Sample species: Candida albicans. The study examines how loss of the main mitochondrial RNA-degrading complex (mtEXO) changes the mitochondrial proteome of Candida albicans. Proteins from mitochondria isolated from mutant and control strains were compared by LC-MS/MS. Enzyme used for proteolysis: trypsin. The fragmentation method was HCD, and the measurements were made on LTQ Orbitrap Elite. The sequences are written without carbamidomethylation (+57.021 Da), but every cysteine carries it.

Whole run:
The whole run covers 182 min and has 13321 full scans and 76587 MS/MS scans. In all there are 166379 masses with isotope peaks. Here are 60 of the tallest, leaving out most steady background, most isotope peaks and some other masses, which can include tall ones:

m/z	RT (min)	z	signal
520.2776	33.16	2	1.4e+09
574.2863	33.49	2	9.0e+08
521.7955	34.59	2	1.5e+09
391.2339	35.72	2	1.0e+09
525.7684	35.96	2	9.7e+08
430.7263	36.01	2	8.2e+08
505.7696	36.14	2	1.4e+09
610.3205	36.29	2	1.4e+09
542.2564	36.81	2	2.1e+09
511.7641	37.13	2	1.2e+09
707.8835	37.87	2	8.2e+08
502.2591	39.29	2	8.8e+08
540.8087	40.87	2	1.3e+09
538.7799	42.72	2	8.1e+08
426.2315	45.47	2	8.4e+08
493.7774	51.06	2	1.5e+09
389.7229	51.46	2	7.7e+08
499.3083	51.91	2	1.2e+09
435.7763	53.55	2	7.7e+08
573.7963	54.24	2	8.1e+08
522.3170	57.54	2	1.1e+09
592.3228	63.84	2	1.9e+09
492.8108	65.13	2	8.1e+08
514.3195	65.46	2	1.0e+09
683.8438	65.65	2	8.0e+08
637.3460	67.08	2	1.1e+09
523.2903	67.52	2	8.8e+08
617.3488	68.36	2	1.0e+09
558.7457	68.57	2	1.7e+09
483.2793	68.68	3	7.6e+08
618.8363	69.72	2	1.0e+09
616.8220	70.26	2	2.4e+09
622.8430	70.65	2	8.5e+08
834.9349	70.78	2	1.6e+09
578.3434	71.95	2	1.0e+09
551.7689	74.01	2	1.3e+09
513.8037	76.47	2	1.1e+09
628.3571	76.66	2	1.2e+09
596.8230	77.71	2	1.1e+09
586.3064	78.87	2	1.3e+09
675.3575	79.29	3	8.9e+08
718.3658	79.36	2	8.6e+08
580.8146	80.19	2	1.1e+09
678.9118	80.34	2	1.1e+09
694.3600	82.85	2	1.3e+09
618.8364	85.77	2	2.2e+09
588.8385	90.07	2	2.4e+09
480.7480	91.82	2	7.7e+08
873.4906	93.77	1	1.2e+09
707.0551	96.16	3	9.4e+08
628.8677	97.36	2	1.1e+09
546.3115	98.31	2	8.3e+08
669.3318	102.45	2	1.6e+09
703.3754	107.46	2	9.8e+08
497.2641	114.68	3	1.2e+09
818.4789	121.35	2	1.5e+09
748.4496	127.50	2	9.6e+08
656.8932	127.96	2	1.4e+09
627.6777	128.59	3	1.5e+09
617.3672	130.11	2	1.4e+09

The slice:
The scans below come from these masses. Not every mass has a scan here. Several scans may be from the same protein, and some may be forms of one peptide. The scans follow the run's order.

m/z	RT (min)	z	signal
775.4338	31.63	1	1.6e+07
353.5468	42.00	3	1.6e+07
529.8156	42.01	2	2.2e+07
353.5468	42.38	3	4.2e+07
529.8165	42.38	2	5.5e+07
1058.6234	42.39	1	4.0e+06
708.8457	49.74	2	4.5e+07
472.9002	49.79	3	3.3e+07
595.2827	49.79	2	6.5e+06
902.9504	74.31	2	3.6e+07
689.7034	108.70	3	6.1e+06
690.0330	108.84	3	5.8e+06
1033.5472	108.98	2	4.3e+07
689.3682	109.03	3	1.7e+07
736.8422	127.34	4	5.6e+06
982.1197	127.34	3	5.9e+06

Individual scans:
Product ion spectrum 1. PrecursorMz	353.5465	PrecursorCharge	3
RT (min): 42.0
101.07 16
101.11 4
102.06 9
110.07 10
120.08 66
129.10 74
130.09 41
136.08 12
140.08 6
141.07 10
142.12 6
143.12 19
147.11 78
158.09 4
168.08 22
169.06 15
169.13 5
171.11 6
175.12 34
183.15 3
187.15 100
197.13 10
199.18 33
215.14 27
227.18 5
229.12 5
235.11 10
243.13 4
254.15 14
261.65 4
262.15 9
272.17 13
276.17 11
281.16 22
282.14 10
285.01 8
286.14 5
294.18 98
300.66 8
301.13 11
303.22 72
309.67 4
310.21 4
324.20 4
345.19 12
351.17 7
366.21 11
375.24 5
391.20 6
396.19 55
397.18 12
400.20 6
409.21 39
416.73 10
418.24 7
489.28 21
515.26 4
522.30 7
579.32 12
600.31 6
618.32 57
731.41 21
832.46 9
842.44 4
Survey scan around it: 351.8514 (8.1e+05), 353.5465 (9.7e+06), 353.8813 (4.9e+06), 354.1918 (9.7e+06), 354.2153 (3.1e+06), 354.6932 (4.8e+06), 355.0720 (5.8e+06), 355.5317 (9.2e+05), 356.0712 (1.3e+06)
Fragment annotation: 175.12: y(1) +R, 303.22: y(2) +K, 418.24: y(3) +D, 489.28: y(4) +A, 618.32: y(5) +E, 309.67: y(5)^2+, 731.41: y(6) +L, 366.21: y(6)^2+, 832.46: y(7) +T, 416.73: y(7)^2+, 227.18: b(2) +LL, 158.09: y(1)-NH3, 600.31: y(5)-H2O, 300.66: y(5)-H2O^2+, 310.21: b(3)-H2O, 199.18: a(2), 101.11: K immonium, 102.06: E immonium
ID: LLTLEADKR
Confidence in the match: 99%

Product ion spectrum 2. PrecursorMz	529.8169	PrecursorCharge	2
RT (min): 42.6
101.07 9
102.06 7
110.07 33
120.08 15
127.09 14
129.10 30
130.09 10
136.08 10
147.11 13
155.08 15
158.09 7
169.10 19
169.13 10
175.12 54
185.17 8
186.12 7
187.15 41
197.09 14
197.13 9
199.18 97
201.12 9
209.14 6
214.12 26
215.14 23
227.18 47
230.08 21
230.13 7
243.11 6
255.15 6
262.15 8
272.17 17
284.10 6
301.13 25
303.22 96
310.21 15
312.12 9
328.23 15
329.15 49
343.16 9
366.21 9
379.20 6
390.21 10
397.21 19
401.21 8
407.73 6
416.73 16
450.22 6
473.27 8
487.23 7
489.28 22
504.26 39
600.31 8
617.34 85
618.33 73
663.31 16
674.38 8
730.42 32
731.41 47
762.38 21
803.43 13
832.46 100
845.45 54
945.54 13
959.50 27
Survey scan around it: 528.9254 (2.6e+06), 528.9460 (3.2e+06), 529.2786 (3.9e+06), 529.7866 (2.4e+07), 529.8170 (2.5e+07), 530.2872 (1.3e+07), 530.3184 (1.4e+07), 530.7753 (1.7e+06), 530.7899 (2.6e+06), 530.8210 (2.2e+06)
Same neutral mass as scan 1, in a different charge state. Recurring here: that scan's y(1), y(2), y(4), y(5), y(6), y(6)^2+, y(7) and y(7)^2+.
Fragment annotation: 175.12: y(1) +R, 303.22: y(2) +K, 489.28: y(4) +AD, 618.33: y(5) +E, 731.41: y(6) +L, 366.21: y(6)^2+, 832.46: y(7) +T, 416.73: y(7)^2+, 945.54: y(8) +L, 473.27: y(8)^2+, 227.18: b(2) +LL, 328.23: b(3) +T, 158.09: y(1)-NH3, 401.21: y(3)-NH3, 600.31: y(5)-H2O, 407.73: y(7)-H2O^2+, 310.21: b(3)-H2O, 199.18: a(2), 187.15: internal LT-CO, 197.13: internal LT-H2O, 215.14: internal LT, 102.06: E immonium
ID: LLTLEADKR
Confidence in the match: 99%
Another precursor seems to contribute: VNDILNQSR/2 at m/z 529.79, with 214.12: b(2), 262.15: y(2), 329.15: b(3), 390.21: y(3), 504.26: y(4), 617.34: y(5), 730.42: y(6), 845.45: y(7), 959.50: y(8)

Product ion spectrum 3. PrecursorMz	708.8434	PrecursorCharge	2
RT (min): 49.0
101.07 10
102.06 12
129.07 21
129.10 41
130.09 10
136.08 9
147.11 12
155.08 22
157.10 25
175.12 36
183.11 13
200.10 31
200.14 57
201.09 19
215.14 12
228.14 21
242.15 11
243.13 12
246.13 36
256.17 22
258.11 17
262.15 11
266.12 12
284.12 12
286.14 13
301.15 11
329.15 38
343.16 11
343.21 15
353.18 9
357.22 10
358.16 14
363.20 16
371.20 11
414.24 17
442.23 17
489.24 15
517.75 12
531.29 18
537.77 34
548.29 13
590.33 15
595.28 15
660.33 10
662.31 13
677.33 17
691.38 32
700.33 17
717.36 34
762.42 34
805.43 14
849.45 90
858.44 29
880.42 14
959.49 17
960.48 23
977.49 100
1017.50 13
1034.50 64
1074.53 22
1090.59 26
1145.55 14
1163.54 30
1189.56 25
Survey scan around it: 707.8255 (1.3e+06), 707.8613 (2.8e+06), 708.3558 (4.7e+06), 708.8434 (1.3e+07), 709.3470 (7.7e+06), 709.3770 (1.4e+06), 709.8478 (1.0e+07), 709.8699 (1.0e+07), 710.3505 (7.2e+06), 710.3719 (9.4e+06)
Fragment annotation: 175.12: y(1) +R, 548.29: y(4) +IME, 677.33: y(5) +E, 805.43: y(6) +K, 1017.50: y(8) +PD, 1074.53: y(9) +G, 537.77: y(9)^2+, 1189.56: y(10) +D, 595.28: y(10)^2+, 228.14: b(2) +NL, 343.16: b(3) +D, 200.14: a(2), 700.33: precursor-NH3^2+, 286.14: internal LDG, 102.06: E immonium
ID: NLDGPDKEIMER
Confidence in the match: 99%

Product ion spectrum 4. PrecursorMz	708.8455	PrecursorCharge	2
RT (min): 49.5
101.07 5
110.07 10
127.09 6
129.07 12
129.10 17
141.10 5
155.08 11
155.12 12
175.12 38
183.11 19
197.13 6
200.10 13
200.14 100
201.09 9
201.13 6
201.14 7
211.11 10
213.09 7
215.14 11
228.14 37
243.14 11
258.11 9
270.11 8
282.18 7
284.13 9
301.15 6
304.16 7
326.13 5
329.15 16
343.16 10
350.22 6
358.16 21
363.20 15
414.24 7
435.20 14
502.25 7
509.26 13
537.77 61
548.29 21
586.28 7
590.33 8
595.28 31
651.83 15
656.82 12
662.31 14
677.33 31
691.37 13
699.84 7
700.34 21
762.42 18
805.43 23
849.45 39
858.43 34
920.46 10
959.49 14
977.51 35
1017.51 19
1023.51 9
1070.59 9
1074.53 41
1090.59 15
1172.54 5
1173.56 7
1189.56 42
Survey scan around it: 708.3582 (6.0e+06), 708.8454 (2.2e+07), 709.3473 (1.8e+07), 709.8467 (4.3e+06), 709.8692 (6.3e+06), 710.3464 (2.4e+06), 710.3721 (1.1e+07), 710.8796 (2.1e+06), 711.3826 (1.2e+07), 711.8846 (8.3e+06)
Same precursor as scan 3. Shared peaks include scan 3's y(4), y(5), y(6), y(8), y(9), y(9)^2+, y(10) and y(10)^2+.
Fragment annotation: 175.12: y(1) +R, 304.16: y(2) +E, 435.20: y(3) +M, 548.29: y(4) +I, 677.33: y(5) +E, 805.43: y(6) +K, 920.46: y(7) +D, 1017.51: y(8) +P, 509.26: y(8)^2+, 1074.53: y(9) +G, 537.77: y(9)^2+, 1189.56: y(10) +D, 595.28: y(10)^2+, 651.83: y(11)^2+ +L, 228.14: b(2) +NL, 343.16: b(3) +D, 1172.54: y(10)-NH3, 586.28: y(10)-H2O^2+, 211.11: b(2)-NH3, 326.13: b(3)-NH3, 200.14: a(2), 699.84: precursor-H2O^2+, 700.34: precursor-NH3^2+, 127.09: internal GP-CO, 155.08: internal GP, 213.09: internal PD, 215.14: internal EI-CO, 243.14: internal EI, 270.11: internal DGP
ID: NLDGPDKEIMER
Confidence in the match: 99%

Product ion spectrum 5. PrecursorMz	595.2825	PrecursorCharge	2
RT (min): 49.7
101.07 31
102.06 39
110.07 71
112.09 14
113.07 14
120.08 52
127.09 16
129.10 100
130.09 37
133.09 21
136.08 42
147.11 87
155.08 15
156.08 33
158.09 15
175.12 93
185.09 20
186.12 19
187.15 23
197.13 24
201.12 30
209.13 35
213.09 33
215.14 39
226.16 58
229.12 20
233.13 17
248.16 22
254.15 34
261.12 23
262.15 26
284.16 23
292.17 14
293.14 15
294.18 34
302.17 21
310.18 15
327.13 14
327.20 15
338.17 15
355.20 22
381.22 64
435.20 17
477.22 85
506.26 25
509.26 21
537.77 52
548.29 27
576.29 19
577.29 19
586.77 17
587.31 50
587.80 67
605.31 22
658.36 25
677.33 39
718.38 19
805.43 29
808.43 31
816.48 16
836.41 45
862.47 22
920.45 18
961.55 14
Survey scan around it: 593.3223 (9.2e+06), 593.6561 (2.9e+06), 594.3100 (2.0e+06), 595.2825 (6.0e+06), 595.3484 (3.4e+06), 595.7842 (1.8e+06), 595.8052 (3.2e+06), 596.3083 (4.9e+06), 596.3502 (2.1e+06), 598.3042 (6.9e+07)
Relative to scan 3, this peptide measures about 227.12 Da lighter. Shared peaks include scan 3's y(1), y(4), y(5), y(6) and y(9)^2+.
Fragment annotation: 175.12: y(1) +R, 435.20: y(3) +ME, 548.29: y(4) +I, 677.33: y(5) +E, 805.43: y(6) +K, 920.45: y(7) +D, 509.26: y(8)^2+ +P, 537.77: y(9)^2+ +G, 158.09: y(1)-NH3, 586.77: precursor-NH3^2+, 102.06: E immonium, 112.09: R-NH3 immonium
ID: DGPDKEIMER
Confidence in the match: 99%

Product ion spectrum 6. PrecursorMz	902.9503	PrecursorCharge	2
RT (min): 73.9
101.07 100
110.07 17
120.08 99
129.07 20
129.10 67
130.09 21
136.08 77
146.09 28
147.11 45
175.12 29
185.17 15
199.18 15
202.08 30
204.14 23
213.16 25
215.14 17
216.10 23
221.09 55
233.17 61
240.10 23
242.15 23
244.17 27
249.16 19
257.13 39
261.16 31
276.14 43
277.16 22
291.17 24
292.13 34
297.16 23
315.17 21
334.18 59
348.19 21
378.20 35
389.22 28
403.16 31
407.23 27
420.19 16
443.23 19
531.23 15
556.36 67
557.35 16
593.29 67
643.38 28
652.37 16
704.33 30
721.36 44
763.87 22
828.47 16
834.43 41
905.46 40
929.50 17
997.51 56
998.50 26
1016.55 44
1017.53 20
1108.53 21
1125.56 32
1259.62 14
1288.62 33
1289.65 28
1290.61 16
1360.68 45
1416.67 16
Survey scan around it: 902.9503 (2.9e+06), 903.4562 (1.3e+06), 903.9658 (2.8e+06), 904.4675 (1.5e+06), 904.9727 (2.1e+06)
Fragment annotation: 147.11: y(1) +K, 204.14: y(2) +G, 291.17: y(3) +S, 378.20: y(4) +S, 593.29: y(6) +SQ, 721.36: y(7) +Q, 834.43: y(8) +I, 997.51: y(9) +Y, 1125.56: y(10) +Q, 1288.62: y(11) +Y, 1416.67: y(12) +Q, 261.16: b(2) +LF, 389.22: b(3) +Q, 129.10: y(1)-H2O, 130.09: y(1)-NH3, 704.33: y(7)-NH3, 1108.53: y(10)-NH3, 763.87: y(13)-H2O^2+, 233.17: a(2), 420.19: internal QQY, 101.07: Q immonium, 120.08: F immonium, 136.08: Y immonium
ID: LFQQYQYIQSQSSGK
Confidence in the match: 99%

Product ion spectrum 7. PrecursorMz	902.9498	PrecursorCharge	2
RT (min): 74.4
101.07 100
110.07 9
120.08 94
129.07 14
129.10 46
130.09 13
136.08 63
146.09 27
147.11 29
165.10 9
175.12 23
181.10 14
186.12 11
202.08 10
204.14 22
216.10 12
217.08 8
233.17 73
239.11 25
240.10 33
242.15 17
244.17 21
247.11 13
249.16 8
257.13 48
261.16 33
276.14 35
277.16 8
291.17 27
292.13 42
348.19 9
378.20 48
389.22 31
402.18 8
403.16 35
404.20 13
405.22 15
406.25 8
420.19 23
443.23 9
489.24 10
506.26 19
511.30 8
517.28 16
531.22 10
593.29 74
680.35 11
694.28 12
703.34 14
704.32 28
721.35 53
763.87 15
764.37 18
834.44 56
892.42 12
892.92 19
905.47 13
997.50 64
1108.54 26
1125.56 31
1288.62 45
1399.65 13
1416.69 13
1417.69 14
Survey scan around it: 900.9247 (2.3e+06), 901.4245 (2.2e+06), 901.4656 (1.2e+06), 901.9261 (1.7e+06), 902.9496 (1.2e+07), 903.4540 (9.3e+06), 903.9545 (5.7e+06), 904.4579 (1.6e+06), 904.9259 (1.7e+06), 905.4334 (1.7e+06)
The same precursor as scan 6. Shared peaks include that scan's y(4), y(6), y(7), y(8), y(9), y(10), y(11) and y(12).
Fragment annotation: 147.11: y(1) +K, 204.14: y(2) +G, 291.17: y(3) +S, 378.20: y(4) +S, 506.26: y(5) +Q, 593.29: y(6) +S, 721.35: y(7) +Q, 834.44: y(8) +I, 997.50: y(9) +Y, 1125.56: y(10) +Q, 1288.62: y(11) +Y, 1416.69: y(12) +Q, 261.16: b(2) +LF, 389.22: b(3) +Q, 517.28: b(4) +Q, 680.35: b(5) +Y, 129.10: y(1)-H2O, 130.09: y(1)-NH3, 186.12: y(2)-H2O, 489.24: y(5)-NH3, 703.34: y(7)-H2O, 704.32: y(7)-NH3, 1108.54: y(10)-NH3, 1399.65: y(12)-NH3, 763.87: y(13)-H2O^2+, 233.17: a(2), 216.10: internal QS, 242.15: internal IQ, 249.16: internal YI-CO, 257.13: internal QQ, 276.14: internal FQ, 277.16: internal YI, 292.13: internal QY, 405.22: internal QYI, 420.19: internal QQY, 101.07: Q immonium, 120.08: F immonium, 136.08: Y immonium, 764.37: y(13)-H2O^2+ isotope, 1417.69: y(12) isotope
ID: LFQQYQYIQSQSSGK
Confidence in the match: 99%

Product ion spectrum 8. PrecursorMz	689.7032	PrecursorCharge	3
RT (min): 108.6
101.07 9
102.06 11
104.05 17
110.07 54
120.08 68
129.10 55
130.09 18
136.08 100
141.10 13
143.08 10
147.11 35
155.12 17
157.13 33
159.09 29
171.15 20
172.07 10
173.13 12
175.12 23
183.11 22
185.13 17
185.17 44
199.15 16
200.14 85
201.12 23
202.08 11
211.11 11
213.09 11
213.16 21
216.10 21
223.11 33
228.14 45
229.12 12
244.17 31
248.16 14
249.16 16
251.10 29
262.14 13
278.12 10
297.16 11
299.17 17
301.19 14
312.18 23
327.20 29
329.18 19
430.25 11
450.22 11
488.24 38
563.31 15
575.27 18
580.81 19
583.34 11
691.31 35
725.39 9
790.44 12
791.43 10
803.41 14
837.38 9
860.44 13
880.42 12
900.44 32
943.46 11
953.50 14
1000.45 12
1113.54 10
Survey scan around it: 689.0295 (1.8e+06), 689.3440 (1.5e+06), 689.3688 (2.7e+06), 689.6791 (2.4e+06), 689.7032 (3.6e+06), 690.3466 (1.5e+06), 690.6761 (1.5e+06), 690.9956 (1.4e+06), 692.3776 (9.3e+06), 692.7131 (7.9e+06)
Fragment annotation: 147.11: y(1) +K, 262.14: y(2) +D, 488.24: y(4) +PE, 575.27: y(5) +S, 900.44: y(8) +PDL, 213.16: b(2) +VI, 327.20: b(3) +N, 129.10: y(1)-H2O, 130.09: y(1)-NH3, 185.17: a(2), 102.06: E immonium
ID: VINIALNSLNNPDLSPEDK selected as M+1
Confidence in the match: 85%

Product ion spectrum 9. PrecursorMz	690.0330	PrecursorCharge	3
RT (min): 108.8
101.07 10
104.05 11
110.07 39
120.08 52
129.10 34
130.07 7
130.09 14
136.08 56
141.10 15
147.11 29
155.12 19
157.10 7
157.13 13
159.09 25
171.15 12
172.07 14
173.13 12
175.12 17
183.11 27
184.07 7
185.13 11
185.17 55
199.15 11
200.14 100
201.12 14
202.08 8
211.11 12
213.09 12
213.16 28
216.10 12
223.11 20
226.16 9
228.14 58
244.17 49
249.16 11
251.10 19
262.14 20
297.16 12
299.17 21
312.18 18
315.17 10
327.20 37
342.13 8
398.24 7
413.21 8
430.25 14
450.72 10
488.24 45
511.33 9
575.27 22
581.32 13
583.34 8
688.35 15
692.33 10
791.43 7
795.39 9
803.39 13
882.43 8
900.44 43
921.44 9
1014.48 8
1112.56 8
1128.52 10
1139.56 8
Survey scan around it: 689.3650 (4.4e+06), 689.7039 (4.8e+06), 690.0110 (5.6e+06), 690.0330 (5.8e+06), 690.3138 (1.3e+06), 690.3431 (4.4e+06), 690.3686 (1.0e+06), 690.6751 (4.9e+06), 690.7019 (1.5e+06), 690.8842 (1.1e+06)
Fragment annotation: 147.11: y(1) +K, 262.14: y(2) +D, 488.24: y(4) +PE, 575.27: y(5) +S, 688.35: y(6) +L, 803.39: y(7) +D, 900.44: y(8) +P, 450.72: y(8)^2+, 1014.48: y(9) +N, 1128.52: y(10) +N, 213.16: b(2) +VI, 327.20: b(3) +N, 511.33: b(5) +IA, 129.10: y(1)-H2O, 130.09: y(1)-NH3, 882.43: y(8)-H2O, 185.17: a(2), 297.16: internal LNS-H2O, 299.17: internal NIA, 315.17: internal LNS, 342.13: internal PED
ID: VINIALNSLNNPDLSPEDK selected as M+2
Confidence in the match: 70%
Other contenders: VINIALN[Deamidated]SLNNPDLSPEDK selected as M+1, probability 25%
Deamidation and a 13C precursor both add about 1 Da.

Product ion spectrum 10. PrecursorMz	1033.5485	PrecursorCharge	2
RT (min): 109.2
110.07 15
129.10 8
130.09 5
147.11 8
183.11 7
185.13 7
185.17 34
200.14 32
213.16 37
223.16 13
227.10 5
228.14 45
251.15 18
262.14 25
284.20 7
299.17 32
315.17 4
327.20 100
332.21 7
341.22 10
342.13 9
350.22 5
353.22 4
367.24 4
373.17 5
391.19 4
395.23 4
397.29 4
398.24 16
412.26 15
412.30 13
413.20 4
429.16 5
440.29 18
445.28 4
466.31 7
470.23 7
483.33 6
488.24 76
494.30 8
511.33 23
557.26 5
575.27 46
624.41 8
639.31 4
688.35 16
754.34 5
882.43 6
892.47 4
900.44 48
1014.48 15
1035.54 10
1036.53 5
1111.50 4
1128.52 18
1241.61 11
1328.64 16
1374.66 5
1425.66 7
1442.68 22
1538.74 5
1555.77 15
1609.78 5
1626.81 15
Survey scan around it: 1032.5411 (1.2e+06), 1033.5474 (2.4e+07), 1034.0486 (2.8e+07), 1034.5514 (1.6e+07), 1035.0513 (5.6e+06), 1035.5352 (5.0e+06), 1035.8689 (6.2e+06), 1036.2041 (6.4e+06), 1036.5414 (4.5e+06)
Fragment annotation: 147.11: y(1) +K, 262.14: y(2) +D, 391.19: y(3) +E, 488.24: y(4) +P, 575.27: y(5) +S, 688.35: y(6) +L, 900.44: y(8) +PD, 1014.48: y(9) +N, 1128.52: y(10) +N, 1241.61: y(11) +L, 1328.64: y(12) +S, 1442.68: y(13) +N, 1555.77: y(14) +L, 1626.81: y(15) +A, 213.16: b(2) +VI, 327.20: b(3) +N, 440.29: b(4) +I, 511.33: b(5) +A, 624.41: b(6) +L, 129.10: y(1)-H2O, 130.09: y(1)-NH3, 373.17: y(3)-H2O, 470.23: y(4)-H2O, 557.26: y(5)-H2O, 882.43: y(8)-H2O, 1111.50: y(10)-NH3, 1425.66: y(13)-NH3, 1538.74: y(14)-NH3, 1609.78: y(15)-NH3, 494.30: b(5)-NH3, 185.17: a(2), 412.30: a(4), 483.33: a(5), 185.13: internal IA, 200.14: internal IN-CO, 227.10: internal PE, 228.14: internal IN, 299.17: internal NIA, 315.17: internal LNS, 341.22: internal INI, 342.13: internal PED, 412.26: internal INIA, 413.20: internal PDLS, 429.16: internal SPED, 639.31: internal PDLSPE
ID: VINIALNSLNNPDLSPEDK
Confidence in the match: 99%

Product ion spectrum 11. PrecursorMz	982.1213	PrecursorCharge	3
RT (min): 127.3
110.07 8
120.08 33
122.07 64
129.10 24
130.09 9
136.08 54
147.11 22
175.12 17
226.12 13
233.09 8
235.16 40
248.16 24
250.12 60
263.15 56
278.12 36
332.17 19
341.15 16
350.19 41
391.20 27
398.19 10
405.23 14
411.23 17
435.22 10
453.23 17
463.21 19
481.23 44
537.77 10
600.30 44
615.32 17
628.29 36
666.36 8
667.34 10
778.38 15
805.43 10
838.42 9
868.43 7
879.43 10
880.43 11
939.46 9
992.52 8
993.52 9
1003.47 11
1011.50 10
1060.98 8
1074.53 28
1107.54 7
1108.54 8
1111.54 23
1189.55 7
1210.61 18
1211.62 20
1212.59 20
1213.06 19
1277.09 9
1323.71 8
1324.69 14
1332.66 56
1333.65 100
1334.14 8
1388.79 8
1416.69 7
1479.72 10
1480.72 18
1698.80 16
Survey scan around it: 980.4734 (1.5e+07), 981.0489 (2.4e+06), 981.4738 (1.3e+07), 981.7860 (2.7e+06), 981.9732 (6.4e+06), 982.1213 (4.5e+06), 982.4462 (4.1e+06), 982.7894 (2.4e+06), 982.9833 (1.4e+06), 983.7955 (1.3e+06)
Fragment annotation: 175.12: y(1) +R, 805.43: y(6), 1074.53: y(9) +GPD, 537.77: y(9)^2+, 1416.69: y(12) +NLD, 1003.47: y(16)^2+, 1060.98: y(17)^2+ +D, 1277.09: y(21)^2+, 278.12: b(2) +NY, 391.20: b(3) +L, 250.12: a(2), 120.08: F immonium, 136.08: Y immonium
ID: NYLEGFVDWCDKNLDGPDKEIMER selected as M+1
Confidence in the match: 90%

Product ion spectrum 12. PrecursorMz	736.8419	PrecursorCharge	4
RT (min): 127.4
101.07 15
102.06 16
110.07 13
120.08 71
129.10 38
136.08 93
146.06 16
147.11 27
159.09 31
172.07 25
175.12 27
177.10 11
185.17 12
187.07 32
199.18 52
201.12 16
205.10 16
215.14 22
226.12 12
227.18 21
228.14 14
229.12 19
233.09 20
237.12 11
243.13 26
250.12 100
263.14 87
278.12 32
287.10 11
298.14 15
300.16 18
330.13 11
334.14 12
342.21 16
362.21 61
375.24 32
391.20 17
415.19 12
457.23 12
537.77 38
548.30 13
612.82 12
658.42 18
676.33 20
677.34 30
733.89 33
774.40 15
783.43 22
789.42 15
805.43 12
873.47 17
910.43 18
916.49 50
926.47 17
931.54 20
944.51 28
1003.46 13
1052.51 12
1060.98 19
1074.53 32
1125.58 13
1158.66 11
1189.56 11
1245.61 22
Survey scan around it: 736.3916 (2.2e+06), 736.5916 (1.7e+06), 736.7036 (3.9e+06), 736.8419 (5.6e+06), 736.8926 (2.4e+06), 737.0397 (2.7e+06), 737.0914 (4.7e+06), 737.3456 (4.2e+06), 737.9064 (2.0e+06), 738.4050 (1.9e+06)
Fragment annotation: 175.12: y(1) +R, 548.30: y(4) +IME, 677.34: y(5) +E, 805.43: y(6) +K, 1074.53: y(9) +GPD, 537.77: y(9)^2+, 1189.56: y(10) +D, 910.43: y(15)^2+, 1003.46: y(16)^2+ +W, 1060.98: y(17)^2+ +D, 278.12: b(2) +NY, 391.20: b(3) +L, 250.12: a(2), 300.16: internal LEG, 334.14: internal EGF, 102.06: E immonium, 120.08: F immonium, 136.08: Y immonium, 159.09: W immonium
ID: NYLEGFVDWCDKNLDGPDKEIMER selected as M+1
Confidence in the match: 90%

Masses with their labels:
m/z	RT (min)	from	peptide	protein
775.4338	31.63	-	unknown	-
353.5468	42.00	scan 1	LLTLEADKR	VMA6
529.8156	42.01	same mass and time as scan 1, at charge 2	LLTLEADKR	VMA6
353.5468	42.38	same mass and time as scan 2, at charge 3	LLTLEADKR	VMA6
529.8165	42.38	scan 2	LLTLEADKR	VMA6
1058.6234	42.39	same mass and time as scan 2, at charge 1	LLTLEADKR	VMA6
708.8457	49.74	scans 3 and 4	NLDGPDKEIMER	VMA6
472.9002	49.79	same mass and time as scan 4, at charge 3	NLDGPDKEIMER	VMA6
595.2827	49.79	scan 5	DGPDKEIMER	VMA6
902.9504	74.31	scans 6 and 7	LFQQYQYIQSQSSGK	VMA6
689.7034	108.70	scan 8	VINIALNSLNNPDLSPEDK selected as M+1	VMA6
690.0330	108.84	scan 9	VINIALNSLNNPDLSPEDK selected as M+2 (uncertain)	VMA6
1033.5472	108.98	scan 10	VINIALNSLNNPDLSPEDK	VMA6
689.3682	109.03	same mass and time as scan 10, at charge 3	VINIALNSLNNPDLSPEDK	VMA6
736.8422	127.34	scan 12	NYLEGFVDWCDKNLDGPDKEIMER selected as M+1	VMA6
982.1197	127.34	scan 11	NYLEGFVDWCDKNLDGPDKEIMER selected as M+1	VMA6

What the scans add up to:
- Scans 1, 2, 3, 4, 5, 6, 7, 8, 9, 10, 11 and 12: 6 peptides of V-type proton ATPase subunit (VMA6, A0A1D8PKX3). These scans cover residues 75-89 and 185-236 of its 348 residues.